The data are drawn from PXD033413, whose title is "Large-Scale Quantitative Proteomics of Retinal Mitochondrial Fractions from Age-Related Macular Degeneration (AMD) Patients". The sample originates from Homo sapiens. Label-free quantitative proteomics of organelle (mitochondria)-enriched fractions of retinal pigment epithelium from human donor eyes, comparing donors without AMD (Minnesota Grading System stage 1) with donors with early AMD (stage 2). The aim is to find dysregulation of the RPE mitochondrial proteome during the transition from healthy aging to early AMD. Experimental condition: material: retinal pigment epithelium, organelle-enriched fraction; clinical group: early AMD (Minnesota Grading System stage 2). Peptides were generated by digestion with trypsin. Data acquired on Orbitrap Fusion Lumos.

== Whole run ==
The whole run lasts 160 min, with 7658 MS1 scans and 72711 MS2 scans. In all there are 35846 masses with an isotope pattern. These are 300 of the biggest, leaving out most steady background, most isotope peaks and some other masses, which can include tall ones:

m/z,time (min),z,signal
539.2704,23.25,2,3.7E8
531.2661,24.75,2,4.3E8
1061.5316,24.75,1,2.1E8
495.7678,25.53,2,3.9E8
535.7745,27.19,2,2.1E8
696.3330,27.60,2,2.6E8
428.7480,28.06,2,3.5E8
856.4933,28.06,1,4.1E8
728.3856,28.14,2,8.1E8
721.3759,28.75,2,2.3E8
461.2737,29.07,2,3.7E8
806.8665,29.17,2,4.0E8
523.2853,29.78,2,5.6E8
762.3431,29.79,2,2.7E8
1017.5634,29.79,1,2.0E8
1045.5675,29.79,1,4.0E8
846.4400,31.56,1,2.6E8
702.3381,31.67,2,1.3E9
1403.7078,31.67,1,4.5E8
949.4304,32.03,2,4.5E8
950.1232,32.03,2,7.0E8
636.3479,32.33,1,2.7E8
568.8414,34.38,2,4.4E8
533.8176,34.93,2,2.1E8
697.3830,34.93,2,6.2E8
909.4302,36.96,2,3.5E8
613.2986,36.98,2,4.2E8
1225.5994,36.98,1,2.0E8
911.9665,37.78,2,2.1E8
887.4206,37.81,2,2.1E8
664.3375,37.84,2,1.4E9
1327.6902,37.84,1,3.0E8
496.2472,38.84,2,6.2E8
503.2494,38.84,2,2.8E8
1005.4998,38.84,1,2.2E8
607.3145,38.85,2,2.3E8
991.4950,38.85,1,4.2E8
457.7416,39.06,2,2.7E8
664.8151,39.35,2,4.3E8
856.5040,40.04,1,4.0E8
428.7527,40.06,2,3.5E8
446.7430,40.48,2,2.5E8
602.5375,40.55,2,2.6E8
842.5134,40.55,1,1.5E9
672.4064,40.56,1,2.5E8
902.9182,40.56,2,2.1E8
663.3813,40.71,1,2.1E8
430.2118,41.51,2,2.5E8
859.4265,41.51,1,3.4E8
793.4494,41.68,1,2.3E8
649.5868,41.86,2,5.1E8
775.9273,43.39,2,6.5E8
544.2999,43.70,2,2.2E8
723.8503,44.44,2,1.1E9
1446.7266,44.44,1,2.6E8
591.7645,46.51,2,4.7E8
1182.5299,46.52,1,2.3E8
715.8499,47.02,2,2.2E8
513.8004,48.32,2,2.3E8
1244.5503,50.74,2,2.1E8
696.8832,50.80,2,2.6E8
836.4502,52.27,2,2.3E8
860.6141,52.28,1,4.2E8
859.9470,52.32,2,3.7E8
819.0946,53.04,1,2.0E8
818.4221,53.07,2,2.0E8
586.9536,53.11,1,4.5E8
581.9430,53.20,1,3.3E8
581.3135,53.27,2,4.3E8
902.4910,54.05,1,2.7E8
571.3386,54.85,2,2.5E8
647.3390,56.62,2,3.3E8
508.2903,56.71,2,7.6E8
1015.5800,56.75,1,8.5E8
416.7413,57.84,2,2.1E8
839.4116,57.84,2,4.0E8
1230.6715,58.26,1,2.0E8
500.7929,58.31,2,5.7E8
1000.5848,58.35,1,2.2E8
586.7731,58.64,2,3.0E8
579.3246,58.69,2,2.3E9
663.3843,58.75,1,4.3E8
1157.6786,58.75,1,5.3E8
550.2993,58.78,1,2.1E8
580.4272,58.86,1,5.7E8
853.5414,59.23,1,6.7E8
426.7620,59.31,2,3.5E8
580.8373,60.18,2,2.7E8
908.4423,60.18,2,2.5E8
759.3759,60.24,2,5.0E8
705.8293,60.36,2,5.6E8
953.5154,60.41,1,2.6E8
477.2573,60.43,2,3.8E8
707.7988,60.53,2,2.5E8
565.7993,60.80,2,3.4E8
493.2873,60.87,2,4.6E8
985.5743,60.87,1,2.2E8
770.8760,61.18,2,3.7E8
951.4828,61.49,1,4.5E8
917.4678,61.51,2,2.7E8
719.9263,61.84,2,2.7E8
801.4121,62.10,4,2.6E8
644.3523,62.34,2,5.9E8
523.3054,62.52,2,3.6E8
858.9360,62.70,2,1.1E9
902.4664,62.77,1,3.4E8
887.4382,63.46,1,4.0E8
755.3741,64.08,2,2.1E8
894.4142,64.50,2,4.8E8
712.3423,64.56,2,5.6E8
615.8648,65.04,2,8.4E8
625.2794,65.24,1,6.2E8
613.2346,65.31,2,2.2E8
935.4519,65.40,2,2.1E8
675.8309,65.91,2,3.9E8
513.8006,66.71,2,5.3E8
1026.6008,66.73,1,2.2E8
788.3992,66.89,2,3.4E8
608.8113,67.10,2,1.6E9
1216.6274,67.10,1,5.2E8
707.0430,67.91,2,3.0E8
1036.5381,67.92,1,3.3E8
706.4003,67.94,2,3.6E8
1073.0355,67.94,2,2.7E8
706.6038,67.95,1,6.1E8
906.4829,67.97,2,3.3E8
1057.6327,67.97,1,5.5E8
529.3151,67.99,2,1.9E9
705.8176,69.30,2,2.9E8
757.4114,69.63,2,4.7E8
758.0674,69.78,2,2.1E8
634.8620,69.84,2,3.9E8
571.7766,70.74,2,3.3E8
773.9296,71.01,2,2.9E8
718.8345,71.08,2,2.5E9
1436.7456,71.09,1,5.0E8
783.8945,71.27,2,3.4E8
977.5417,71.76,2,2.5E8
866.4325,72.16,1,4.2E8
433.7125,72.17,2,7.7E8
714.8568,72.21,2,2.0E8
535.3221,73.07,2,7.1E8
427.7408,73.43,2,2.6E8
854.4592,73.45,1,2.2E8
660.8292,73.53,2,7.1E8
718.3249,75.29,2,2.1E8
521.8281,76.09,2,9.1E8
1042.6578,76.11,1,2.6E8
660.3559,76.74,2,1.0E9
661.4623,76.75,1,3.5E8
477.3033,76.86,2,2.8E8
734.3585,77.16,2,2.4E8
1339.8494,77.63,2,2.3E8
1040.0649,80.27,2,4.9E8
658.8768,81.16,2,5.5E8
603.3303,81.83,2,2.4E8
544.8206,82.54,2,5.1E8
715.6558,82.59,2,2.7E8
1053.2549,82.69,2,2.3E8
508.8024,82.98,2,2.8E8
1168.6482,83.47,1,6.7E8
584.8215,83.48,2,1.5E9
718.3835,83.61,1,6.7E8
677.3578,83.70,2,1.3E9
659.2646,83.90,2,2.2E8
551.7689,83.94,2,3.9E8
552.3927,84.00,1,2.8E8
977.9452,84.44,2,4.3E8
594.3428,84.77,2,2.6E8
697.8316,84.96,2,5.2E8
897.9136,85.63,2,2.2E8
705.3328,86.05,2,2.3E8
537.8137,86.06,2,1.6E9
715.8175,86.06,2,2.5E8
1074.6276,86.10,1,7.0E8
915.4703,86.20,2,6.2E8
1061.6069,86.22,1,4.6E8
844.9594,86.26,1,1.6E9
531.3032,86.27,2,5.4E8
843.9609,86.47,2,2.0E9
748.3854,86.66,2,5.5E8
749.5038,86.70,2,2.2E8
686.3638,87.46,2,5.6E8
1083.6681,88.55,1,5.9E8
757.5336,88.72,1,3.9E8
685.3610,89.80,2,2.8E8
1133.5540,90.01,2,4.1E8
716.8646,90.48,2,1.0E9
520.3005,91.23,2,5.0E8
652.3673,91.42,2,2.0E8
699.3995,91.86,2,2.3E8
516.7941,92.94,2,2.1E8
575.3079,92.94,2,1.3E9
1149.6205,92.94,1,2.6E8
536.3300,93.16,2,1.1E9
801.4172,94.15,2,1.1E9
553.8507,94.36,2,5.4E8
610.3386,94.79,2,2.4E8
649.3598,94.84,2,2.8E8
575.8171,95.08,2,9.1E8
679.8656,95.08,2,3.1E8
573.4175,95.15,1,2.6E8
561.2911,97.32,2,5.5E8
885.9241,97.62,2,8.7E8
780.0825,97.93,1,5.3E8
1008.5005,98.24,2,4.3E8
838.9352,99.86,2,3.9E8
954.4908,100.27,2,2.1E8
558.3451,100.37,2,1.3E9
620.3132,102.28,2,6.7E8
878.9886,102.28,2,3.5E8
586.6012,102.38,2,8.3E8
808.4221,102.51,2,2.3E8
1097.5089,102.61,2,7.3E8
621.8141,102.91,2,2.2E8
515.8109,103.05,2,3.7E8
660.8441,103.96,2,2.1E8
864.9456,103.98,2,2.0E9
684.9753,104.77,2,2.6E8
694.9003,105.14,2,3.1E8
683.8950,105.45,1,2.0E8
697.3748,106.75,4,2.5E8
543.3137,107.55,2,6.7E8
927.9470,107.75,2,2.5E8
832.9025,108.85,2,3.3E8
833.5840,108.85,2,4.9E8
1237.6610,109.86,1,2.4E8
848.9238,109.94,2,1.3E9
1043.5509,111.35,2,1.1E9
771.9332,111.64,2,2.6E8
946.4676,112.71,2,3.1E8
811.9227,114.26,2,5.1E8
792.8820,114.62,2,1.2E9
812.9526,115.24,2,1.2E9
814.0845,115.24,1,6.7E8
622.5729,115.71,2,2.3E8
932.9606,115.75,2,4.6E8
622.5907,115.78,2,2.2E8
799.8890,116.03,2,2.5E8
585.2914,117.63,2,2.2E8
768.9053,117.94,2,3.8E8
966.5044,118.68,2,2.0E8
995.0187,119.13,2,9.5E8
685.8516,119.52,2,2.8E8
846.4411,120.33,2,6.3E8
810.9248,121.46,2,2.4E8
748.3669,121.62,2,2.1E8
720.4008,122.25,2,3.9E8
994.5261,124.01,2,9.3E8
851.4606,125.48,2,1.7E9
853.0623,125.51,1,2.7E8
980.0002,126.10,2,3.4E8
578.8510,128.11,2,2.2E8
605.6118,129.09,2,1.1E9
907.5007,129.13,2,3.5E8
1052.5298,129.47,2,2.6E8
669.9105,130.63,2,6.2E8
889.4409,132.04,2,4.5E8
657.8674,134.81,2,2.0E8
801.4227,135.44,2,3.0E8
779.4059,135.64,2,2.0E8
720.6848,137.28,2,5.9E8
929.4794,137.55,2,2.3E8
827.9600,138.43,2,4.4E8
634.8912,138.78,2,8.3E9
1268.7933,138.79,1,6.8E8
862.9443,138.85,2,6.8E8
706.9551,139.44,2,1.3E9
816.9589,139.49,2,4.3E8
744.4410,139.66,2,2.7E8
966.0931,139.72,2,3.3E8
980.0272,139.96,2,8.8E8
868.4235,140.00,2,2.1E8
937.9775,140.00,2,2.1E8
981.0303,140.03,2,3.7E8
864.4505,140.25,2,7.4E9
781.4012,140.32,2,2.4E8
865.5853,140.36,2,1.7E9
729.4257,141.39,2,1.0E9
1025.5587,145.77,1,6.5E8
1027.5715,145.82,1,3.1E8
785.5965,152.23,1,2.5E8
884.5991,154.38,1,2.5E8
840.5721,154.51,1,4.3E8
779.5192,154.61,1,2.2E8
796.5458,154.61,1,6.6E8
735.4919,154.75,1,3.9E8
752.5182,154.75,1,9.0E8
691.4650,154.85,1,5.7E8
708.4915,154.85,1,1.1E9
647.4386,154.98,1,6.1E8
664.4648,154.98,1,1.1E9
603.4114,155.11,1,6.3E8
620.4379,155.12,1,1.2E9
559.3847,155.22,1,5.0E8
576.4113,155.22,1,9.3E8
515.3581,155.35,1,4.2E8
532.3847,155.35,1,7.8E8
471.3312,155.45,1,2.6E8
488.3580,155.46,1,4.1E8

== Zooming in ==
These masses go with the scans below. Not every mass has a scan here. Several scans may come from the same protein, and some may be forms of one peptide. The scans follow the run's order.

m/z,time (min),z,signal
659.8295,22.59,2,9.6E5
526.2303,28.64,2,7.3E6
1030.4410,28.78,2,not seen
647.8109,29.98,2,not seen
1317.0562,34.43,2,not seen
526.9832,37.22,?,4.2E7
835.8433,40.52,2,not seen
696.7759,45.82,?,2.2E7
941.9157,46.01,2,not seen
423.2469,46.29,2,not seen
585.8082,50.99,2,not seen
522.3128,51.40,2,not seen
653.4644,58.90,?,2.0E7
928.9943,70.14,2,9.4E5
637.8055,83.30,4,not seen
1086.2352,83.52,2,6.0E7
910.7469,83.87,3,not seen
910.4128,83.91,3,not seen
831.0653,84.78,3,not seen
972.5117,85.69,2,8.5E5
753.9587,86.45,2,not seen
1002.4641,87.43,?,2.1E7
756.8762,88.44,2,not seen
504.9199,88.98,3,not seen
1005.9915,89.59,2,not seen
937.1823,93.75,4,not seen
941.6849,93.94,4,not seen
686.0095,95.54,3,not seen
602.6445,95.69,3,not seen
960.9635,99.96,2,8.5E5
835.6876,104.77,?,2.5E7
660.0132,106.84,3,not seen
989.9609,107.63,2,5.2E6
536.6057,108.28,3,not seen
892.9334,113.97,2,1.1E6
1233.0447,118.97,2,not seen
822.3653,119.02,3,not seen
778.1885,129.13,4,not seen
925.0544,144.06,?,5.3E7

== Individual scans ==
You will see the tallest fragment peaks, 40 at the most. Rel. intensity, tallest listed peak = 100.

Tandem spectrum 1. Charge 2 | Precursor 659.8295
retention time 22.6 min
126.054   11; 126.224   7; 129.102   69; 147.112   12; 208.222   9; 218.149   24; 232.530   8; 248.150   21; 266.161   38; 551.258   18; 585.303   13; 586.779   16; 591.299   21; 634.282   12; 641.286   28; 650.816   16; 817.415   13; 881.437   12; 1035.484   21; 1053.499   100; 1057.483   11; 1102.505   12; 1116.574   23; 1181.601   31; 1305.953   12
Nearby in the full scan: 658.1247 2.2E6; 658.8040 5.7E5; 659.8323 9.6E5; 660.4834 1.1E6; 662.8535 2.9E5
Leading candidate: HKGTYFTHEAK [0.99]
Peak labels: y(9)+ = 1053.499, y(1)-H2O+ = 129.102, b(2)+ = 266.161, y(10)+ = 1181.601, y(2)+ = 218.149, y(10)++ = 591.299, y(9)-H2O+ = 1035.484, b(2)-H2O+ = 248.150, b(9)++ = 551.258, b(10)++ = 586.779, y(5)+ = 585.303, y(1)+ = 147.112

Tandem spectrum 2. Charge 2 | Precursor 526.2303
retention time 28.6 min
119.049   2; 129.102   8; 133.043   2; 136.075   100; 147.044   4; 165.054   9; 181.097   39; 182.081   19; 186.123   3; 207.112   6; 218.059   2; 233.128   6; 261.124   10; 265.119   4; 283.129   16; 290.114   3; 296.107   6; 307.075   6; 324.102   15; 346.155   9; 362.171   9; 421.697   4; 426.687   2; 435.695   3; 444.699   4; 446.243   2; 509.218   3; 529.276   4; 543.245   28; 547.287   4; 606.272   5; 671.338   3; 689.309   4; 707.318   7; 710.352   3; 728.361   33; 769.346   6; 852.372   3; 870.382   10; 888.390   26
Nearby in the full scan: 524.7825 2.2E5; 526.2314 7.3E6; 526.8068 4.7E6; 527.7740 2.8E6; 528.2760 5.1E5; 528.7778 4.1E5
Leading candidate: YC[+57.0215]GKPYTY [0.99]
Peak labels: Imm-Y = 136.075, y(6)+ = 728.361, y(4)+ = 543.245, y(7)+ = 888.390, y(1)+ = 182.081, y(2)+ = 283.129, b(2)+ = 324.102, int. PY = 261.124, b(7)+ = 870.382, int. C[+57.0215]GK = 346.155, int. PYT = 362.171, a(2)+ = 296.107, int. PY-CO = 233.128, b(5)+ = 606.272, y(2)-H2O+ = 265.119, y(7)++ = 444.699, b(7)++ = 435.695, b(4)+ = 509.218, int. GK = 186.123, y(5)+ = 671.338, y(6)-H2O+ = 710.352, b(7)-H2O+ = 852.372, int. GKPY = 446.243, Imm-C(cam) = 133.043, int. C[+57.0215]G = 218.059, b(7)-H2O++ = 426.687

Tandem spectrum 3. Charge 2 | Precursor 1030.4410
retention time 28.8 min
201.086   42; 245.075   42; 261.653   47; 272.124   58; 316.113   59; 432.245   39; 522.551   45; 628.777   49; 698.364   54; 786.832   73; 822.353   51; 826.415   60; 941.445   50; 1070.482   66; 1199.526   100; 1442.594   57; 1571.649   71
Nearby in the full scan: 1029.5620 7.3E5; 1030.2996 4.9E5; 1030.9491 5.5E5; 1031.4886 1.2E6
Leading candidate: RLQNGEQDEEGADEAAEAAG [0.90]
Peak labels: b(10)+ = 1199.526, b(14)+ = 1571.649, b(9)+ = 1070.482, b(7)+ = 826.415, int. EEG = 316.113, int. EAA = 272.124, b(6)+ = 698.364, b(8)+ = 941.445, b(11)++ = 628.777, int. EA = 201.086, int. DE = 245.075

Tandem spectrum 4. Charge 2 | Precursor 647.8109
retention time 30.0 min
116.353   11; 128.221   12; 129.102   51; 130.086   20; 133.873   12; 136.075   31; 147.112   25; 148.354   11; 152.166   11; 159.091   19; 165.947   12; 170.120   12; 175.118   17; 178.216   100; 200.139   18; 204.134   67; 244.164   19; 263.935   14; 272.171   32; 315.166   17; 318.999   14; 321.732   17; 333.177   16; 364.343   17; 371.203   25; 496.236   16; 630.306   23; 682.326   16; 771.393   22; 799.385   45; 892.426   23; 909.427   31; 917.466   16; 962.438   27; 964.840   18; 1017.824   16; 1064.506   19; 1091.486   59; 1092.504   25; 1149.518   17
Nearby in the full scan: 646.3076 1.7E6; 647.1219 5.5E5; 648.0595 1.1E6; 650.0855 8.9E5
Leading candidate: RVDQNWYEGK [0.99]
Peak labels: y(2)+ = 204.134, b(8)+ = 1091.486, y(1)-H2O+ = 129.102, b(6)+ = 799.385, Imm-Y = 136.075, b(7)+ = 962.438, y(1)+ = 147.112, b(3)+ = 371.203, a(6)+ = 771.393, y(1)-NH3+ = 130.086, Imm-W = 159.091, y(3)-H2O+ = 315.166, y(5)+ = 682.326, y(4)+ = 496.236, y(3)+ = 333.177

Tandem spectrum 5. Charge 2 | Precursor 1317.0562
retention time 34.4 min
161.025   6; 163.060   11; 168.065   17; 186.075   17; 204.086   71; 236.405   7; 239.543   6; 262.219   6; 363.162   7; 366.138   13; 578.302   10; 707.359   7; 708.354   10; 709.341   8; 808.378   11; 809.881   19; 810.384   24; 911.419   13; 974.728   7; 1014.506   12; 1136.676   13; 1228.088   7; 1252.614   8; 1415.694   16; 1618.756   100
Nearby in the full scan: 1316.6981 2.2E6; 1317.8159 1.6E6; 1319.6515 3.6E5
Leading candidate: WGHN[+1216.4229]ITEFQQR as its M+1 isotope [0.90]
Peak labels: Y1+ = 1618.756, oxonium HexNAc = 204.086, Y1++ isotope = 810.384, Y1++ = 809.881, oxonium HexNAc-2H2O = 168.065, oxonium HexNAc-H2O = 186.075, Y0+ = 1415.694, oxonium HexHexNAc = 366.138, Y2++ = 911.419, Y0++ = 708.354, y(4)+ = 578.302, b(6)+ = 709.341, b(3)-H2O+ = 363.162, y(5)+ = 707.359

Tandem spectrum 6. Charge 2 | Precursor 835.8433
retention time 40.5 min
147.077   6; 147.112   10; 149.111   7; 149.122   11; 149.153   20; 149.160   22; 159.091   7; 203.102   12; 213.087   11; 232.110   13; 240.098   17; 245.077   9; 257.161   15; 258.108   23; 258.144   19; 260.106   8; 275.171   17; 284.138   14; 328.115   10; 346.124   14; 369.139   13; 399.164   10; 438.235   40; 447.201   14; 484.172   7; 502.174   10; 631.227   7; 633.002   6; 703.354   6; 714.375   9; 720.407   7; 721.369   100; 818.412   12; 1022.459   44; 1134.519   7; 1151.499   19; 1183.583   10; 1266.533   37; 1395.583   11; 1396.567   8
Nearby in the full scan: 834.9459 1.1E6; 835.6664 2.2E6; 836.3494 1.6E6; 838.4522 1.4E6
Leading candidate: SSTEDEGEDPWYQK [0.99]
Peak labels: y(5)+ = 721.369, y(8)+ = 1022.459, y(3)+ = 438.235, y(10)+ = 1266.533, b(3)-H2O+ = 258.108, y(2)-NH3+ = 258.144, y(9)+ = 1151.499, y(2)+ = 275.171, y(2)-H2O+ = 257.161, int. TED = 346.124, int. PWY = 447.201, int. PW = 284.138, int. DP = 213.087, y(11)+ = 1395.583, b(5)-H2O+ = 502.174, int. DPW = 399.164, y(1)+ = 147.112, int. TED-H2O = 328.115, int. ED = 245.077, b(6)-H2O+ = 631.227, Imm-W = 159.091, a(2)+ = 147.077

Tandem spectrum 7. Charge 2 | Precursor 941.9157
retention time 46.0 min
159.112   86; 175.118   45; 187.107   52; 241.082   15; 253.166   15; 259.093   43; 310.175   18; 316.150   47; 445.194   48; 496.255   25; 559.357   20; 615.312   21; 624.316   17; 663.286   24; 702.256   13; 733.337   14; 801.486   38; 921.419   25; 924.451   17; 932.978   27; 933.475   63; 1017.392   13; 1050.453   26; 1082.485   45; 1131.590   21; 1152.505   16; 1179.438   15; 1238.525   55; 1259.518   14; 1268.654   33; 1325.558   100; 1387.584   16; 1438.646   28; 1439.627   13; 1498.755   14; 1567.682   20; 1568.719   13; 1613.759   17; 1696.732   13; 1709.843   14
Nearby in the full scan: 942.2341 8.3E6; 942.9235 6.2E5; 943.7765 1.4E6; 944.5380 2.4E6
Leading candidate: SVEELSSTEC[+57.0215]HQWYK [0.99]
Peak labels: y(10)+ = 1325.558, a(2)+ = 159.112, y(9)+ = 1238.525, b(2)+ = 187.107, b(4)+ = 445.194, b(3)+ = 316.150, int. EE = 259.093, y(11)+ = 1438.646, y(7)+ = 1050.453, y(6)+ = 921.419, y(3)+ = 496.255, y(10)++ = 663.286, y(12)+ = 1567.682, y(2)+ = 310.175, y(4)+ = 624.316, b(12)+ = 1387.584, int. EE-H2O = 241.082, b(11)+ = 1259.518, y(13)+ = 1696.732
Further peaks fit a co-eluting peptide: LRDTEHSQDLESALIR/2 at m/z 941.98, with y(1)+ = 175.118, y(5)+ = 559.357, b(5)+ = 615.312, y(7)+ = 801.486, b(9)+ = 1082.485, y(11)+ = 1268.654, y(13)+ = 1498.755

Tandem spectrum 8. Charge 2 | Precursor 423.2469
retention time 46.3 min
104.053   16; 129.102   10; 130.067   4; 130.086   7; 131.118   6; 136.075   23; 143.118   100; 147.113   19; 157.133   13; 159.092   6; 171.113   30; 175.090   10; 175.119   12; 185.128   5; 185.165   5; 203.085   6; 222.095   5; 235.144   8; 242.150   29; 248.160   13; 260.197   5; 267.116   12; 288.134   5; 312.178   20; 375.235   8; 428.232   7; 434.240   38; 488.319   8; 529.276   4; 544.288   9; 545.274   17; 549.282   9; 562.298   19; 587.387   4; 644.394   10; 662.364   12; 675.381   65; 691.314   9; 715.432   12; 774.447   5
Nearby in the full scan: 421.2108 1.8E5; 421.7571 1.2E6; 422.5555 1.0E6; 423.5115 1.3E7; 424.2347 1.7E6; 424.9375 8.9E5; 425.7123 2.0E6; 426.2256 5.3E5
Leading candidate: AVLQWTK [0.99]
Peak labels: a(2)+ = 143.118, y(5)+ = 675.381, y(3)+ = 434.240, b(2)+ = 171.113, int. LQ = 242.150, y(4)+ = 562.298, y(1)+ = 147.113, y(4)-NH3+ = 545.274, y(2)+ = 248.160, y(1)-H2O+ = 129.102, y(4)-H2O+ = 544.288, int. LQW = 428.232, y(1)-NH3+ = 130.086, Imm-W = 159.092, int. WT = 288.134, y(6)+ = 774.447, int. LQWT = 529.276

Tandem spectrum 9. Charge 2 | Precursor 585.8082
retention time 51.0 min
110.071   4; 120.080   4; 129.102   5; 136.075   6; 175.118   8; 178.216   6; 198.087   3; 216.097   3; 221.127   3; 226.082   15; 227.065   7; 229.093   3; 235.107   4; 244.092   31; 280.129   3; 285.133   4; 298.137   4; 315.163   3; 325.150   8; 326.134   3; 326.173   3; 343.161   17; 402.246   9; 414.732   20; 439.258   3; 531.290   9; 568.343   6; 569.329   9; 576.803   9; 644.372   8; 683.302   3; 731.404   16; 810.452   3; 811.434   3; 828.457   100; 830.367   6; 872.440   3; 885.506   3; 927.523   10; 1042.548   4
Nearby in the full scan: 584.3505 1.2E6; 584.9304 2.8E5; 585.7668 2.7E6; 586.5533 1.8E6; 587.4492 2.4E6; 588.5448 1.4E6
Leading candidate: QDVPSLEGAVR [0.99]
Peak labels: y(8)+ = 828.457, b(2)+ = 244.092, y(8)++ = 414.732, b(3)+ = 343.161, y(7)+ = 731.404, b(2)-H2O+ = 226.082, y(9)+ = 927.523, p-H2O++ = 576.803, y(4)+ = 402.246, y(5)+ = 531.290, b(3)-H2O+ = 325.150, y(6)+ = 644.372, y(1)+ = 175.118, b(2)-NH3+ = 227.065, y(10)+ = 1042.548, b(3)-NH3+ = 326.134, a(2)+ = 216.097, y(8)-H2O+ = 810.452, a(3)+ = 315.163, y(8)-NH3+ = 811.434

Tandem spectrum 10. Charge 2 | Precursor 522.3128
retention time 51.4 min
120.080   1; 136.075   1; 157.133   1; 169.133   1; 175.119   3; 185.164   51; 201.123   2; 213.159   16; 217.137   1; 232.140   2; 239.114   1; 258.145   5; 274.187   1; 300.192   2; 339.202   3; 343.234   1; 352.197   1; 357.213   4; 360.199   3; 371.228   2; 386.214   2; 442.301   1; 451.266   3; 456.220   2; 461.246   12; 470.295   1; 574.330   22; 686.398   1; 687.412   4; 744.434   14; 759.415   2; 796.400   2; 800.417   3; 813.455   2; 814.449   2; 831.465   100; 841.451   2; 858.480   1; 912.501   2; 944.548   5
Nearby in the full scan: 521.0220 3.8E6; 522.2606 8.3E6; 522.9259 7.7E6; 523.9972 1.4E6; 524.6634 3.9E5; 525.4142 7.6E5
Leading candidate: VISGILTQGR [0.99]
Peak labels: y(8)+ = 831.465, a(2)+ = 185.164, y(5)+ = 574.330, b(2)+ = 213.159, y(7)+ = 744.434, y(4)+ = 461.246, int. ISG = 258.145, y(9)+ = 944.548, b(4)+ = 357.213, y(6)+ = 687.412, b(4)-H2O+ = 339.202, y(3)+ = 360.199, y(1)+ = 175.119, b(3)+ = 300.192, y(8)-H2O+ = 813.455, int. IS = 201.123, y(2)+ = 232.140, int. ISGI = 371.228, b(5)+ = 470.295, a(5)+ = 442.301

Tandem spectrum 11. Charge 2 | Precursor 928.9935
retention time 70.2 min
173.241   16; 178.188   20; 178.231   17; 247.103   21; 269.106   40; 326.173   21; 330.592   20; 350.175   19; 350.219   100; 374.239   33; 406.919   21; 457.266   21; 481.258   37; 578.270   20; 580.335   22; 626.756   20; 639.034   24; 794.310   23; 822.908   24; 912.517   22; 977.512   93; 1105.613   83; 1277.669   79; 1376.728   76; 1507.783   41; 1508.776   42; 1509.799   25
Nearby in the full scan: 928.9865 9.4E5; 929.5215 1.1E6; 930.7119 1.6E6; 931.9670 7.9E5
Leading candidate: VLHMVGDKPVFSFQPR [0.90]
Peak labels: b(3)+ = 350.219, b(9)+ = 977.512, y(9)+ = 1105.613, y(11)+ = 1277.669, y(12)+ = 1376.728, y(13)+ isotope = 1508.776, y(13)+ = 1507.783, int. HM = 269.106, b(4)+ = 481.258, y(14)++ = 822.908, b(5)+ = 580.335

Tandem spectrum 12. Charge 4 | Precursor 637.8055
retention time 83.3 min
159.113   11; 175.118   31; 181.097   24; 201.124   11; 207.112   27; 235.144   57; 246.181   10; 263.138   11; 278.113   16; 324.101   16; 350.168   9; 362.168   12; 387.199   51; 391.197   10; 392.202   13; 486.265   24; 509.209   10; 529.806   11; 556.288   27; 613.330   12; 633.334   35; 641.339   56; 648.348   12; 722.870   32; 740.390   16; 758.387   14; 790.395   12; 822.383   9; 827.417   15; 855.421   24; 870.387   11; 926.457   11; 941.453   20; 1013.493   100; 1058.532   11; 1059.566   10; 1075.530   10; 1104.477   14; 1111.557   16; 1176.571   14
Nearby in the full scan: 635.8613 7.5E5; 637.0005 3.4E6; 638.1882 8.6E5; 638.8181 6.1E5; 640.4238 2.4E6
Compared with scan 2, the neutral mass is about 1496.75 Da heavier. Shared peaks include that scan's b(2)+, b(4)+ and b(7)+.
Leading candidate: YC[+57.0215]GKPYTYAYGLGLNH[+57.0215]FVPDR [0.90]
Peak labels: y(11)++ = 641.339, y(3)+ = 387.199, y(5)+ = 633.334, y(12)++ = 722.870, y(1)+ = 175.118, y(9)++ = 556.288, y(4)+ = 486.265, y(7)+ = 941.453, b(2)+ = 324.101, y(9)+ = 1111.557, y(6)+ = 827.417, b(9)+ = 1104.477, y(13)++ = 758.387, int. PYT = 362.168, b(7)+ = 870.387, int. YGLG = 391.197, b(4)+ = 509.209, y(18)-H2O++ = 1075.530

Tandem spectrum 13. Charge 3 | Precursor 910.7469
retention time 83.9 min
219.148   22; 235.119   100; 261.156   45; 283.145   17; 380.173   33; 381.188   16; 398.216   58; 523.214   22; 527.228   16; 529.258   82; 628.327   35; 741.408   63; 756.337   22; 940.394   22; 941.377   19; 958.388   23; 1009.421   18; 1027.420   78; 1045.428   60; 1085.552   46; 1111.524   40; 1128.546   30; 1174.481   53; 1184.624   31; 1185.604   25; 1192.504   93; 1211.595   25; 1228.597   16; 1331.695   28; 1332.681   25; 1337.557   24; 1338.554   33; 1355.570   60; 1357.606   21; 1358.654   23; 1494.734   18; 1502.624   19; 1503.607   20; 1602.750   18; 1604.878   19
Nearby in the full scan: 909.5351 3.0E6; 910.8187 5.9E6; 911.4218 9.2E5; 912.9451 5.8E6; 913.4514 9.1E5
Leading candidate: HPYETQSDSFYFVDDRLVMHNK as its M+2 isotope [0.90]
Peak labels: b(2)+ = 235.119, b(10)+ = 1192.504, y(4)+ = 529.258, b(9)-H2O+ = 1027.420, y(6)+ = 741.408, b(11)+ = 1355.570, b(9)+ = 1045.428, y(3)+ = 398.216, b(10)-H2O+ = 1174.481, y(2)+ = 261.156, y(5)+ = 628.327, b(3)-H2O+ = 380.173, b(11)-H2O+ isotope = 1338.554, b(11)-H2O+ = 1337.557, b(8)+ = 958.388, b(8)-H2O+ = 940.394, b(6)+ = 756.337, b(9)++ = 523.214, b(12)+ = 1502.624, b(8)-NH3+ = 941.377, b(4)+ = 527.228, y(3)-NH3+ = 381.188

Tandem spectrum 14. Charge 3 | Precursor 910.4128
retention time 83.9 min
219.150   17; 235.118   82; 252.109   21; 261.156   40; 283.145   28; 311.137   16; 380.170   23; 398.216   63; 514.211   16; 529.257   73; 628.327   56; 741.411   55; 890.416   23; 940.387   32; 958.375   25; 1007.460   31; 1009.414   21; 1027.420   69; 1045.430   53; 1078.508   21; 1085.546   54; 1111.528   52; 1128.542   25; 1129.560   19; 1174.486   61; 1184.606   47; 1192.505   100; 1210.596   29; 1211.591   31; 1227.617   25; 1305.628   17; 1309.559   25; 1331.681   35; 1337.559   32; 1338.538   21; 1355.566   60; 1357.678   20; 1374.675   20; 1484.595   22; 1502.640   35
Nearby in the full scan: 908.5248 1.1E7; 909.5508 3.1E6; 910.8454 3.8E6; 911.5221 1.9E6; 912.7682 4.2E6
Leading candidate: HPYETQSDSFYFVDDR[+0.9840]LVMHNK [0.90]
Peak labels: b(10)+ = 1192.505, b(2)+ = 235.118, y(4)+ = 529.257, b(9)-H2O+ = 1027.420, y(3)+ = 398.216, b(10)-H2O+ = 1174.486, b(11)+ = 1355.566, y(5)+ = 628.327, y(6)+ = 741.411, b(9)+ = 1045.430, y(9)-NH3+ = 1111.528, y(2)+ = 261.156, b(12)+ = 1502.640, b(8)-H2O+ = 940.387, b(11)-H2O+ = 1337.559, y(10)-NH3+ isotope = 1211.591, y(10)-NH3+ = 1210.596, int. FY-CO = 283.145, y(9)+ = 1128.542, b(8)+ = 958.375, y(10)+ = 1227.617, b(3)-H2O+ = 380.170, b(12)-H2O+ = 1484.595, b(11)-NH3+ = 1338.538, int. HN = 252.109, y(11)+ = 1374.675, y(11)-NH3+ = 1357.678, int. FY = 311.137, b(9)-H2O++ = 514.211

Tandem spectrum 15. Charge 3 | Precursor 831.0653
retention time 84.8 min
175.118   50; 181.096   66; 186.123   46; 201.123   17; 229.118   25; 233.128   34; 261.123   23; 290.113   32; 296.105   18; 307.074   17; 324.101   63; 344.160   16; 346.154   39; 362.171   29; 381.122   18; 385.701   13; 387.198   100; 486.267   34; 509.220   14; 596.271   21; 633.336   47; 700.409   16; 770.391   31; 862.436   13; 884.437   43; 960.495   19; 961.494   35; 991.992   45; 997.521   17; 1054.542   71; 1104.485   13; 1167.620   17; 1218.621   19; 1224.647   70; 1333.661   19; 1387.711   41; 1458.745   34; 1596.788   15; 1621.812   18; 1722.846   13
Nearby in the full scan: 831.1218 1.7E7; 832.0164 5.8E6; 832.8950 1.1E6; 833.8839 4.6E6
Against scan 12, the neutral mass is about 57.02 Da lighter. Recurring here: scan 12's b(2)+, b(4)+, b(9)+, y(1)+, y(3)+, y(4)+ and y(5)+. Moved by the same mass: scan 12's y(6)+ to 770.391, y(7)+ to 884.437, y(9)+ to 1054.542.
Leading candidate: YC[+57.0215]GKPYTYAYGLGLNHFVPDR [0.99]
Peak labels: y(3)+ = 387.198, y(9)+ = 1054.542, y(11)+ = 1224.647, b(2)+ = 324.101, y(1)+ = 175.118, y(5)+ = 633.336, int. GK = 186.123, y(17)++ = 991.992, y(7)+ = 884.437, y(12)+ = 1387.711, int. C[+57.0215]GK = 346.154, int. PY-CO = 233.128, y(4)+ = 486.267, y(13)+ = 1458.745, y(6)+ = 770.391, int. PYT = 362.171, int. PY = 261.123, int. PYTYA = 596.271, b(3)+ = 381.122, y(14)+ = 1621.812, a(2)+ = 296.105, y(8)+ = 997.521, y(10)+ = 1167.620, int. PYT-H2O = 344.160, b(4)+ = 509.220, y(15)+ = 1722.846, b(9)+ = 1104.485, y(6)++ = 385.701

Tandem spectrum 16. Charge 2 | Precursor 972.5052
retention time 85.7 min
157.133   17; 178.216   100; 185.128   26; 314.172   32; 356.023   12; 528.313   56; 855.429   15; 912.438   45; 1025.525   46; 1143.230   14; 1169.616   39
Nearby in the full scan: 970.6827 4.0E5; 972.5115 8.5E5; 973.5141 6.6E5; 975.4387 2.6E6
Leading candidate: ALEIYATRLGPDDPNVAK as its M+1 isotope [0.65]; alternatively ALEIYATRLGPDDPN[+0.9840]VAK [0.15]
Deamidation and a 13C precursor both add about 1 Da.
Peak labels for the first candidate: y(5)+ = 528.313, y(10)+ = 1025.525, y(9)+ = 912.438, b(3)+ = 314.172, b(2)+ = 185.128, a(2)+ = 157.133, y(8)+ = 855.429

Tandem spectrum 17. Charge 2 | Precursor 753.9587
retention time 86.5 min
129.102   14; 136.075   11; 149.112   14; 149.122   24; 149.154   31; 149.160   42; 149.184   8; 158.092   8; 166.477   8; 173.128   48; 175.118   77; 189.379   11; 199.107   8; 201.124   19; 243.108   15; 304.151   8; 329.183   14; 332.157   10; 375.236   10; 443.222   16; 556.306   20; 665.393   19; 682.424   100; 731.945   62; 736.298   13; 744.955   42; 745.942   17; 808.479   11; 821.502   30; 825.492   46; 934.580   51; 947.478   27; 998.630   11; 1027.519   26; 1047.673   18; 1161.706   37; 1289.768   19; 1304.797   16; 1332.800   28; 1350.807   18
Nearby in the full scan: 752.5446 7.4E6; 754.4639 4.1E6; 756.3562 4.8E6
Leading candidate: TVQNLLRPPIISR [0.99]
Peak labels: y(6)+ = 682.424, y(1)+ = 175.118, y(8)-NH3+ = 934.580, a(2)+ = 173.128, b(7)+ = 825.492, p-H2O++ = 744.955, y(10)-NH3+ = 1161.706, y(7)-NH3+ = 821.502, b(12)+ = 1332.800, b(5)+ = 556.306, y(6)-NH3+ = 665.393, b(2)+ = 201.124, y(11)-NH3+ = 1289.768, y(9)-NH3+ = 1047.673, a(12)+ = 1304.797, b(4)+ = 443.222, int. QN = 243.108, b(3)+ = 329.183, b(7)-NH3+ = 808.479, y(3)+ = 375.236, y(1)-NH3+ = 158.092

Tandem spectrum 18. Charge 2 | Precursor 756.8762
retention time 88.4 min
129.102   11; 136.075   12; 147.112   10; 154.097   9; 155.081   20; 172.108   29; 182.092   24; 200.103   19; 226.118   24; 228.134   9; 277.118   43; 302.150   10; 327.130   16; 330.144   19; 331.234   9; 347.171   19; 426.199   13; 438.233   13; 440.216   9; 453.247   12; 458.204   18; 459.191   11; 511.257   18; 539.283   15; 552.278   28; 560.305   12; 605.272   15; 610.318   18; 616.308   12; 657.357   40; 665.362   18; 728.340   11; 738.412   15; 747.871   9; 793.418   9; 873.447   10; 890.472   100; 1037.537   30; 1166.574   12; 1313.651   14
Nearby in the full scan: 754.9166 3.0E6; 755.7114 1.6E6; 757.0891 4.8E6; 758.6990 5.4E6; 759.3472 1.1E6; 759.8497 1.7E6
Leading candidate: QAFEFPQINYQK [0.99]
Peak labels: y(7)+ = 890.472, int. FE = 277.118, y(8)+ = 1037.537, a(2)+ = 172.108, y(4)+ = 552.278, int. PQ = 226.118, b(2)-H2O+ = 182.092, b(2)+ = 200.103, b(3)-NH3+ = 330.144, b(3)+ = 347.171, b(4)-H2O+ = 458.204, y(5)+ = 665.362, b(5)-H2O+ = 605.272, y(10)+ = 1313.651, y(3)+ = 438.233, int. PQINY = 616.308, int. PQIN = 453.247, y(9)+ = 1166.574, Imm-Y = 136.075, b(4)-NH3+ = 459.191, y(1)-H2O+ = 129.102, y(1)+ = 147.112, y(7)-NH3+ = 873.447, p-H2O++ = 747.871, y(6)+ = 793.418, int. IN = 228.134

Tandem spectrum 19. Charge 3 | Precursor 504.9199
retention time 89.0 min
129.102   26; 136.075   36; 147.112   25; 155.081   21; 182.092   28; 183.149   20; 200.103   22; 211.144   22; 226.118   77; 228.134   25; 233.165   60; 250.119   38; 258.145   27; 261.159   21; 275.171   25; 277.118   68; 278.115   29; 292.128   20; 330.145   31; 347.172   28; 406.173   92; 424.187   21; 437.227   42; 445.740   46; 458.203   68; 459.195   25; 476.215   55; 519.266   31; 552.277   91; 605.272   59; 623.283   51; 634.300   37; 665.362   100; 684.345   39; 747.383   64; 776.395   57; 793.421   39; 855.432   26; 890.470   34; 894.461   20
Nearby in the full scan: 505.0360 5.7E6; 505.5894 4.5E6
The same neutral mass as scan 18, in a different charge state. The peaks in common include that scan's b(2)+, b(3)+, y(1)+, y(4)+, y(5)+, y(6)+ and y(7)+.
Leading candidate: QAFEFPQINYQK [0.99]
Peak labels: y(5)+ = 665.362, int. NYQ = 406.173, y(4)+ = 552.277, int. PQ = 226.118, int. FE = 277.118, b(4)-H2O+ = 458.203, b(5)-H2O+ = 605.272, y(6)-NH3+ = 776.395, b(4)+ = 476.215, b(5)+ = 623.283, y(7)++ = 445.740, y(7)-NH3++ = 437.227, y(6)+ = 793.421, int. NY-CO = 250.119, Imm-Y = 136.075, y(7)+ = 890.470, b(3)-NH3+ = 330.145, int. NY = 278.115, b(2)-H2O+ = 182.092, b(3)+ = 347.172, y(2)-NH3+ = 258.145, y(1)-H2O+ = 129.102, y(1)+ = 147.112, int. IN = 228.134, y(2)+ = 275.171, b(2)+ = 200.103, int. FEF = 424.187, int. YQ = 292.128

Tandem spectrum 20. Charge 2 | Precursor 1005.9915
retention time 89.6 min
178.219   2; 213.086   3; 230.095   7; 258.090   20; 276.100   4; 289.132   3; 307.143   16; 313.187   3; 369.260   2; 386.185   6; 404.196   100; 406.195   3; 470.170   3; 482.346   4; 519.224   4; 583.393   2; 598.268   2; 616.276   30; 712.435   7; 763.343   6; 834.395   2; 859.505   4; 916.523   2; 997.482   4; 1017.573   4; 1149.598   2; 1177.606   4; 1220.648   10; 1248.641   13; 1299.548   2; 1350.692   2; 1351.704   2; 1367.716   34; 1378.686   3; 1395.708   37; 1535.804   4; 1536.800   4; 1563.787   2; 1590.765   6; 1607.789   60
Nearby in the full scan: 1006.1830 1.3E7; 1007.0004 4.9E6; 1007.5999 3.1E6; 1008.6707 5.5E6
Leading candidate: RIVITEFGTC[+57.0215]AFPDPC[+57.0215]K [0.99]
Peak labels: y(3)+ = 404.196, b(14)+ = 1607.789, b(12)+ = 1395.708, a(12)+ = 1367.716, y(5)+ = 616.276, int. PC[+57.0215] = 258.090, y(2)+ = 307.143, b(11)+ = 1248.641, a(11)+ = 1220.648, b(6)+ = 712.435, int. PC[+57.0215]-CO = 230.095, y(6)+ = 763.343, y(3)-H2O+ = 386.185, b(14)-NH3+ = 1590.765, p-NH3++ = 997.482, b(10)+ = 1177.606, b(7)+ = 859.505, y(4)+ = 519.224, b(9)+ = 1017.573, b(4)+ = 482.346, int. PDPC[+57.0215] = 470.170, int. PD = 213.086, b(12)-NH3+ = 1378.686, y(2)-H2O+ = 289.132, b(3)+ = 369.260, y(11)+ = 1299.548, b(8)+ = 916.523, b(5)+ = 583.393, y(5)-H2O+ = 598.268

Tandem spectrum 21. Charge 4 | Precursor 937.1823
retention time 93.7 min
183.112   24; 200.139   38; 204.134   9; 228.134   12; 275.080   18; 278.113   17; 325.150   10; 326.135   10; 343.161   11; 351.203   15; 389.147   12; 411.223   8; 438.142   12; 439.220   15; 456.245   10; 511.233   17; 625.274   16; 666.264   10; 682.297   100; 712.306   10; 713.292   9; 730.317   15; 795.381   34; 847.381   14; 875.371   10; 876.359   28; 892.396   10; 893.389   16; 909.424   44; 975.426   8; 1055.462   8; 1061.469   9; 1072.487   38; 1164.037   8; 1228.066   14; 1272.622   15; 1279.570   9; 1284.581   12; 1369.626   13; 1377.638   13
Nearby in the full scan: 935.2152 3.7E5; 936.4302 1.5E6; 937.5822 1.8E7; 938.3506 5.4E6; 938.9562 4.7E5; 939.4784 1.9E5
Leading candidate: QVDLC[+57.0215]NYVSVNGATAHPHIEND[-18.0106]GTVYNIGNC[+57.0215]FGK [0.15]; alternatively QVDLC[+57.0215]NYVSVNGAT[-18.0106]AHPHIENDGTVYNIGNC[+57.0215]FGK [0.10]; alternatively QVDLC[+57.0215]NYVSVNGATAHPHIENDGT[-18.0106]VYNIGNC[+57.0215]FGK [0.10]
The doubt is over which residue is modified.
Peak labels for the first candidate: y(6)+ = 682.297, y(8)+ = 909.424, y(9)+ = 1072.487, a(2)+ = 200.139, y(7)+ = 795.381, b(7)-NH3+ = 876.359, int. C[+57.0215]N = 275.080, y(4)+ = 511.233, int. NY = 278.113, b(7)+ = 893.389, y(5)+ = 625.274, b(4)-NH3+ = 439.220, b(6)+ = 730.317, y(3)+ = 351.203, y(26)++ = 1377.638, int. DLC[+57.0215] = 389.147, int. C[+57.0215]NY = 438.142, b(2)+ = 228.134, y(24)++ = 1284.581, b(3)+ = 343.161, y(8)-NH3+ = 892.396, b(7)-H2O+ = 875.371, b(4)+ = 456.245, b(3)-NH3+ = 326.135, b(3)-H2O+ = 325.150, b(6)-H2O+ = 712.306, b(9)-H2O+ = 1061.469, y(2)+ = 204.134, b(6)-NH3+ = 713.292, b(24)-NH3++ = 1279.570, b(8)-NH3+ = 975.426, y(9)-NH3+ = 1055.462

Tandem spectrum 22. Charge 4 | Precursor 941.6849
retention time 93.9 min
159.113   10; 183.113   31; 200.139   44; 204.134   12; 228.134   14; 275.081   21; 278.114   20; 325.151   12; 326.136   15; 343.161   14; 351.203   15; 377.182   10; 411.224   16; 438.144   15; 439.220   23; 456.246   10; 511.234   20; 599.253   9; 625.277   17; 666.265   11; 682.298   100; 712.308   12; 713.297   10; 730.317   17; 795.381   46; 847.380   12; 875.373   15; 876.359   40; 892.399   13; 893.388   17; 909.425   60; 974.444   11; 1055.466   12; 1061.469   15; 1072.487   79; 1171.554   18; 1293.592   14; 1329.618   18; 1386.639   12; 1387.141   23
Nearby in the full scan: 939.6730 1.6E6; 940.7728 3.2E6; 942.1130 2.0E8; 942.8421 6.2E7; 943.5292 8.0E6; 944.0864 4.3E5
Leading candidate: QVDLC[+57.0215]NYVSVNGATAHPHIENDGTVYNIGNC[+57.0215]FGK [0.99]
Peak labels: y(6)+ = 682.298, y(9)+ = 1072.487, y(8)+ = 909.425, y(7)+ = 795.381, a(2)+ = 200.139, b(7)-NH3+ = 876.359, b(4)-NH3+ = 439.220, y(26)++ isotope = 1387.141, int. C[+57.0215]N = 275.081, int. NY = 278.114, y(4)+ = 511.234, y(10)+ = 1171.554, y(12)+ = 1329.618, b(7)+ = 893.388, b(6)+ = 730.317, y(5)+ = 625.277, b(7)-H2O+ = 875.373, y(3)+ = 351.203, b(9)-H2O+ = 1061.469, b(3)-NH3+ = 326.136, int. C[+57.0215]NY = 438.144, y(24)++ = 1293.592, b(2)+ = 228.134, b(3)+ = 343.161, y(8)-NH3+ = 892.399, y(9)-NH3+ = 1055.466, y(26)++ = 1386.639, y(2)+ = 204.134, b(6)-H2O+ = 712.308, b(3)-H2O+ = 325.151, b(8)-H2O+ = 974.444, int. NYV = 377.182, b(4)+ = 456.246, b(6)-NH3+ = 713.297, b(5)-NH3+ = 599.253

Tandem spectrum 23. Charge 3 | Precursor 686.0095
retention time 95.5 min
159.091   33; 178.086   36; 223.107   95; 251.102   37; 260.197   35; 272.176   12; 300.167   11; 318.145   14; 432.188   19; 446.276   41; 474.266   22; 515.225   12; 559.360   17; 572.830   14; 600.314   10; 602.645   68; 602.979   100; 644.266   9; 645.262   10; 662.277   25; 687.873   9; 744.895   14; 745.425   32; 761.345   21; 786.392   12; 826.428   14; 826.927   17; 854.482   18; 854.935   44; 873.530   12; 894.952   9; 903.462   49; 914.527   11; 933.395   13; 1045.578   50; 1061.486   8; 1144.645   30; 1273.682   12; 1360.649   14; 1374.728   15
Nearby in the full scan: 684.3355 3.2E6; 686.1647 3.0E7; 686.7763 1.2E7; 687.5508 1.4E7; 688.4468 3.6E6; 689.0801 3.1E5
Leading candidate: YSPGYNTEVGDKWIWLK [0.99]
Peak labels: y(15)+++ isotope = 602.979, a(2)+ = 223.107, y(15)+++ = 602.645, y(8)+ = 1045.578, y(15)++ = 903.462, y(14)++ = 854.935, y(3)+ = 446.276, b(2)+ = 251.102, y(2)+ = 260.197, Imm-W = 159.091, y(9)+ = 1144.645, int. PGYNTE = 662.277, int. PGYN = 432.188, y(4)+ = 559.360, y(13)++ isotope = 826.927, y(11)+ = 1374.728, y(12)++ = 744.895, y(9)++ = 572.830, y(13)++ = 826.428, int. PGY = 318.145, y(10)+ = 1273.682, y(6)+ = 873.530, y(11)++ = 687.873, y(15)-NH3++ = 894.952

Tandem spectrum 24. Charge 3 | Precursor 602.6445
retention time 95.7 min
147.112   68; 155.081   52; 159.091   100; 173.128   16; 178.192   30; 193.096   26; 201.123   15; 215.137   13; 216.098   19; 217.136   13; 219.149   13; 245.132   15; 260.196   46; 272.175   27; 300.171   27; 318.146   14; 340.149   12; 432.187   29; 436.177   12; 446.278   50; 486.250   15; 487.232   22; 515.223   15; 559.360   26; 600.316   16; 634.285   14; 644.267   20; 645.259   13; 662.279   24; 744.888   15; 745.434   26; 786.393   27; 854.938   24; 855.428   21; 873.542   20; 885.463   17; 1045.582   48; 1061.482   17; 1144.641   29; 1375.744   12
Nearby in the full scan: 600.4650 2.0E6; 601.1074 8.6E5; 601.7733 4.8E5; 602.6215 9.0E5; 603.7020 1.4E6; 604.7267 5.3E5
Against scan 23, the neutral mass is about 250.10 Da lighter. Shared peaks include scan 23's y(2)+, y(3)+, y(4)+, y(6)+, y(8)+, y(9)+, y(12)++ and y(14)++.
Leading candidate: PGYNTEVGDKWIWLK [0.99]
Peak labels: Imm-W = 159.091, y(1)+ = 147.112, b(2)+ = 155.081, y(3)+ = 446.278, y(8)+ = 1045.582, y(2)+ = 260.196, b(4)+ = 432.187, y(9)+ = 1144.641, int. WI-CO = 272.175, int. WI = 300.171, y(5)+ = 745.434, y(4)+ = 559.360, b(6)+ = 662.279, y(14)++ = 854.938, int. GDKW = 487.232, b(6)-H2O+ = 644.267, y(6)+ = 873.542, int. NT = 216.098, b(10)+ = 1061.482, b(5)-H2O+ = 515.223, y(12)++ = 744.888, int. WIW = 486.250, a(6)+ = 634.285, b(3)+ = 318.146, b(6)-NH3+ = 645.259

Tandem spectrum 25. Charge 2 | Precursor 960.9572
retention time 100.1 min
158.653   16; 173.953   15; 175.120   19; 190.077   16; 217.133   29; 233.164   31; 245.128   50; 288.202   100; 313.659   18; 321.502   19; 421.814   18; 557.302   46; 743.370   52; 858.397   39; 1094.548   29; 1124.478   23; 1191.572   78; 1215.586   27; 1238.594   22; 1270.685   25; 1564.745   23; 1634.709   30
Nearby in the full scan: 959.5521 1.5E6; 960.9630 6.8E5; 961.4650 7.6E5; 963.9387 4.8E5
Leading candidate: PFIGEGEPHVDGEPGDLR [0.90]
Peak labels: y(2)+ = 288.202, y(11)+ = 1191.572, y(7)+ = 743.370, b(2)+ = 245.128, y(5)+ = 557.302, y(8)+ = 858.397, a(2)+ = 217.133, y(1)+ = 175.120

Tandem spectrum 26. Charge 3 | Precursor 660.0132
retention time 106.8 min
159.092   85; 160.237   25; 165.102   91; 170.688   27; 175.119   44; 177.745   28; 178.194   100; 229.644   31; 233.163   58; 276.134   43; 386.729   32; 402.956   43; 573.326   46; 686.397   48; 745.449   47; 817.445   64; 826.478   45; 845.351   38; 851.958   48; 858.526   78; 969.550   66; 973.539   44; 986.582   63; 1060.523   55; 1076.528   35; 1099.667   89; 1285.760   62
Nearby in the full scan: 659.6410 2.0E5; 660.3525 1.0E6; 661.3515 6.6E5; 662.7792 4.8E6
Leading candidate: FQDSSQWLQIDLKEIK [0.90]
Peak labels: y(9)+ = 1099.667, Imm-W = 159.092, y(7)+ = 858.526, y(8)-NH3+ = 969.550, y(8)+ = 986.582, y(10)+ = 1285.760, y(14)++ = 851.958, y(6)+ = 745.449, b(2)+ = 276.134

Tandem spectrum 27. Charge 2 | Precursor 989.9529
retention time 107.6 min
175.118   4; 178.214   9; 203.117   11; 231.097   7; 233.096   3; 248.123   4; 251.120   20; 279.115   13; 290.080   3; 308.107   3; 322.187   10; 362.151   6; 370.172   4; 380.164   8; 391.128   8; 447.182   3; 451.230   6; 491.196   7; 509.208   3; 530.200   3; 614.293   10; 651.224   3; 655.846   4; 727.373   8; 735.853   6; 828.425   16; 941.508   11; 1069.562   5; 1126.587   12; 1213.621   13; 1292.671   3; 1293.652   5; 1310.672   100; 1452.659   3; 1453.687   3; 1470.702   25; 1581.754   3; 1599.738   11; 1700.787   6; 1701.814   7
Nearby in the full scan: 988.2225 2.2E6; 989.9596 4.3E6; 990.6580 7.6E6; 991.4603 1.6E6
Leading candidate: FMTEC[+57.0215]PSGQLTLYEFR [0.99]
Peak labels: y(11)+ = 1310.672, y(12)+ = 1470.702, a(2)+ = 251.120, y(6)+ = 828.425, y(10)+ = 1213.621, b(2)+ = 279.115, y(9)+ = 1126.587, y(7)+ = 941.508, y(13)+ = 1599.738, y(4)+ = 614.293, y(2)+ = 322.187, b(3)+ = 380.164, y(5)+ = 727.373, int. TEC[+57.0215] = 391.128, int. TE = 231.097, b(4)-H2O+ = 491.196, y(3)+ = 451.230, y(14)+ = 1700.787, y(12)++ = 735.853, b(3)-H2O+ = 362.151, y(11)-NH3+ = 1293.652, y(8)+ = 1069.562, int. PSGQ = 370.172, y(1)+ = 175.118, y(11)++ = 655.846, y(12)-NH3+ = 1453.687, y(13)-H2O+ = 1581.754, b(4)+ = 509.208, int. EC[+57.0215] = 290.080, int. MT = 233.096, b(5)-H2O+ = 651.224, y(11)-H2O+ = 1292.671

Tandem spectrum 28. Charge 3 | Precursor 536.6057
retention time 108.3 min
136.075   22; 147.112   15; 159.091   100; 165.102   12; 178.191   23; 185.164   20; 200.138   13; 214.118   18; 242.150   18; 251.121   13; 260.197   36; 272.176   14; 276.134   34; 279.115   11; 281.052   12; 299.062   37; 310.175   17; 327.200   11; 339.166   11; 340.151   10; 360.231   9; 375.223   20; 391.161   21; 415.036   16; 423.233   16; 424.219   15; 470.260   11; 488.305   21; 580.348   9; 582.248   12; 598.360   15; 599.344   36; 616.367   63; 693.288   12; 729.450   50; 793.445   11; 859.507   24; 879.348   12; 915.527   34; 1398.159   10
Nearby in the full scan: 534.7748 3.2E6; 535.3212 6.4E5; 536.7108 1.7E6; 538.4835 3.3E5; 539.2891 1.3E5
Compared with scan 26, this peptide measures about 370.22 Da lighter. Shared peaks include that scan's b(2)+. Moved by the same mass: that scan's y(6)+ to 375.223 (y(3)+ here), y(7)+ to 488.305 (y(4)+ here), y(8)+ to 616.367 (y(5)+ here), y(9)+ to 729.450 (y(6)+ here), y(10)+ to 915.527 (y(7)+ here).
Leading candidate: FQDSSQWLQIDLK [0.99]
Peak labels: Imm-W = 159.091, y(5)+ = 616.367, y(6)+ = 729.450, y(2)+ = 260.197, y(5)-NH3+ = 599.344, y(7)+ = 915.527, b(2)+ = 276.134, b(3)+ = 391.161, y(4)+ = 488.305, y(3)+ = 375.223, int. LQ = 242.150, y(5)-H2O+ = 598.360, y(1)+ = 147.112, b(6)+ = 693.288, int. LQID = 470.260

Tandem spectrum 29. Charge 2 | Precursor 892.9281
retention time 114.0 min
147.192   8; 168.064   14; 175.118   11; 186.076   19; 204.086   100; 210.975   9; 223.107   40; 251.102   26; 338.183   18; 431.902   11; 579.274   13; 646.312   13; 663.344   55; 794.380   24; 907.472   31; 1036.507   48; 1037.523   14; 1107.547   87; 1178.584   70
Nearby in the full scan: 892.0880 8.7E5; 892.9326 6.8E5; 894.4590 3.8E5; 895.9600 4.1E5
Leading candidate: SYENLAAEIMPVEYR [0.99]
Peak labels: y(9)+ = 1107.547, y(10)+ = 1178.584, y(5)+ = 663.344, y(8)+ = 1036.507, a(2)+ = 223.107, y(7)+ = 907.472, b(2)+ = 251.102, y(6)+ = 794.380, y(2)+ = 338.183, y(5)-NH3+ = 646.312, y(1)+ = 175.118

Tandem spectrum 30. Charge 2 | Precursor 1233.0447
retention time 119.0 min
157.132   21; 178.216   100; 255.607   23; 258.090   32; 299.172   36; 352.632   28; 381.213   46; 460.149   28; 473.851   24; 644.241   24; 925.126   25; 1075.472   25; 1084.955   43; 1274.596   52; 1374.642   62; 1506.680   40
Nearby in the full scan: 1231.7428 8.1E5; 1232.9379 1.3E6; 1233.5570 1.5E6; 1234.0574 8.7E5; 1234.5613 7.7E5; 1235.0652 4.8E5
Leading candidate: AINPC[+57.0215]SDTTMTAEEFTDTVFSK [0.60]
Peak labels: y(12)+ = 1374.642, y(3)+ = 381.213, b(3)+ = 299.172, int. PC[+57.0215]SD = 460.149, a(2)+ = 157.132

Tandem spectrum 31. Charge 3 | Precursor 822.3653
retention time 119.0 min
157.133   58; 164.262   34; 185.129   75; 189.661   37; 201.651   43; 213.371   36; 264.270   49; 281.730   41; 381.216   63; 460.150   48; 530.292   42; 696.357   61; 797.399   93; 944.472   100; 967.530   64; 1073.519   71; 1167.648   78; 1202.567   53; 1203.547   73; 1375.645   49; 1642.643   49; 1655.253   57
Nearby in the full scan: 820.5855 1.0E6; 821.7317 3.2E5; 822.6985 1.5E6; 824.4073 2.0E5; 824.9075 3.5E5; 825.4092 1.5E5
Leading candidate: AINPC[+57.0215]SDTTMTAEEFTDTVFSK [0.90]
Peak labels: y(8)+ = 944.472, y(7)+ = 797.399, b(2)+ = 185.129, y(9)+ = 1073.519, y(3)+ = 381.216, y(6)+ = 696.357, a(2)+ = 157.133, y(10)+ = 1202.567, int. PC[+57.0215]SD = 460.150

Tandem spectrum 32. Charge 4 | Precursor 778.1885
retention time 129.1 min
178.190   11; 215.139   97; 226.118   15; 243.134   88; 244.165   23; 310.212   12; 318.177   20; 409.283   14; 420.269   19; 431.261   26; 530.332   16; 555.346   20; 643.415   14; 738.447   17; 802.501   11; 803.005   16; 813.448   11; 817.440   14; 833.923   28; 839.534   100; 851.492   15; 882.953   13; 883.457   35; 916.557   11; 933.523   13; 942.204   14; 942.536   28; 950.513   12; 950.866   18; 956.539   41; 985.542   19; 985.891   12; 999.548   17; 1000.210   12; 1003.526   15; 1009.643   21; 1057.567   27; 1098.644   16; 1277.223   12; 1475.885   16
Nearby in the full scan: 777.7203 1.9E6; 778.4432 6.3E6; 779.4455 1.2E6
Leading candidate: IEASR[+0.9840]NELHNLLDKPQLQGIPVLVLGNK [0.45]; alternatively IEASRN[+0.9840]ELHNLLDKPQLQGIPVLVLGNK [0.30]; alternatively IEASRNELHN[+0.9840]LLDKPQLQGIPVLVLGNK [0.10]
The doubt is over which residue is modified.
Peak labels for the first candidate: y(8)+ = 839.534, a(2)+ = 215.139, b(2)+ = 243.134, y(26)+++ = 956.539, y(4)+ = 431.261, y(10)+ = 1009.643, y(3)+ = 318.177, y(8)++ = 420.269, y(27)+++ = 999.548, y(14)++ = 738.447, y(14)+ = 1475.885, y(20)++ = 1098.644, y(15)++ isotope = 803.005, y(5)+ = 530.332, int. PQ = 226.118, y(23)+++ = 851.492, y(6)+ = 643.415, int. PVLV = 409.283, int. IPV = 310.212, y(17)++ = 916.557, y(15)++ = 802.501

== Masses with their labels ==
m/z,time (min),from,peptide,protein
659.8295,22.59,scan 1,HKGTYFTHEAK,CADM1
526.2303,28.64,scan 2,YC[+57.0215]GKPYTY,RPE65
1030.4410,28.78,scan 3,RLQNGEQDEEGADEAAEAAG,GUCA1A
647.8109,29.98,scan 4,RVDQNWYEGK,SORBS2
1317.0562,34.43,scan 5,WGHN[+1216.4229]ITEFQQR as its M+1 isotope,ERO1A
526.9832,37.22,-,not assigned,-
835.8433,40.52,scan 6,SSTEDEGEDPWYQK,RS1
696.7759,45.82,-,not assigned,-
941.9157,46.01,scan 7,SVEELSSTEC[+57.0215]HQWYK,GUCA1A
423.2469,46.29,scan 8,AVLQWTK,ERO1A
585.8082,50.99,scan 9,QDVPSLEGAVR,POFUT2
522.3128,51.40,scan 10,VISGILTQGR,RS1
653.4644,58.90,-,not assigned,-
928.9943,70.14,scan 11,VLHMVGDKPVFSFQPR,SARS2
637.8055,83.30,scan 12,YC[+57.0215]GKPYTYAYGLGLNH[+57.0215]FVPDR,RPE65
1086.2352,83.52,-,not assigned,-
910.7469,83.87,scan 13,HPYETQSDSFYFVDDRLVMHNK as its M+2 isotope,UNC119
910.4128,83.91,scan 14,HPYETQSDSFYFVDDR[+0.9840]LVMHNK,UNC119
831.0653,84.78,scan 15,YC[+57.0215]GKPYTYAYGLGLNHFVPDR,RPE65
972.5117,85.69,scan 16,ALEIYATRLGPDDPNVAK as its M+1 isotope (uncertain),"KLC2, if the peptide is right"
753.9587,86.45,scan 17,TVQNLLRPPIISR,RS1
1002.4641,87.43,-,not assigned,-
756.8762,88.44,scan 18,QAFEFPQINYQK,RPE65
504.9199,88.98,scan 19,QAFEFPQINYQK,RPE65
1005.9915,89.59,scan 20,RIVITEFGTC[+57.0215]AFPDPC[+57.0215]K,RPE65
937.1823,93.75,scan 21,QVDLC[+57.0215]NYVSVNGATAHPHIEND[-18.0106]GTVYNIGNC[+57.0215]FGK (only a guess),"RPE65, if the peptide is right"
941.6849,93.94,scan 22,QVDLC[+57.0215]NYVSVNGATAHPHIENDGTVYNIGNC[+57.0215]FGK,RPE65
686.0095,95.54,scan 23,YSPGYNTEVGDKWIWLK,NDUFA10
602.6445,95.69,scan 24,PGYNTEVGDKWIWLK,NDUFA10
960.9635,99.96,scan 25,PFIGEGEPHVDGEPGDLR,DNAJB11
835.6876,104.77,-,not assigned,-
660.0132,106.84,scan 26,FQDSSQWLQIDLKEIK,RS1
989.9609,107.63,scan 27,FMTEC[+57.0215]PSGQLTLYEFR,GUCA1A
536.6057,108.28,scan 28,FQDSSQWLQIDLK,RS1
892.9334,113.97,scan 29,SYENLAAEIMPVEYR,HOOK1
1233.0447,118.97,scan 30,AINPC[+57.0215]SDTTMTAEEFTDTVFSK (uncertain),"GUCA1A, if the peptide is right"
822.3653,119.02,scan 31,AINPC[+57.0215]SDTTMTAEEFTDTVFSK,GUCA1A
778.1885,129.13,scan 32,IEASR[+0.9840]NELHNLLDKPQLQGIPVLVLGNK (site uncertain),ARL8B
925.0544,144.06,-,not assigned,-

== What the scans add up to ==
- Scans 2, 12, 15, 18, 19, 20 and 22: 5 peptides of Retinoid isomerohydrolase (RPE65, Q16518). These scans cover residues 97-113, 165-198 and 414-446 of its 533 residues. Scan 21 may belong here too.
- Scans 3, 7, 27 and 31: 4 peptides of Guanylyl cyclase-activating protein 1 (GUCA1A, P43080). These scans cover residues 9-23, 25-40, 121-142 and 182-201 of its 201 residues. Scan 30 may belong here too.
- Scans 5 and 8: 2 peptides of ERO1-like protein alpha (ERO1A, Q96HE7). These scans cover residues 151-157 and 277-287 of its 468 residues.
- Scans 6, 10, 17, 26 and 28: 5 peptides of Retinoschisin (RS1, O15537). These scans cover residues 23-36, 116-141 and 185-197 of its 224 residues.
- Scans 23 and 24: 2 peptides of NADH dehydrogenase [ubiquinone] 1 alpha subcomplex subunit 10, mitochondrial (NDUFA10, O95299). These scans cover residues 339-355 of its 355 residues.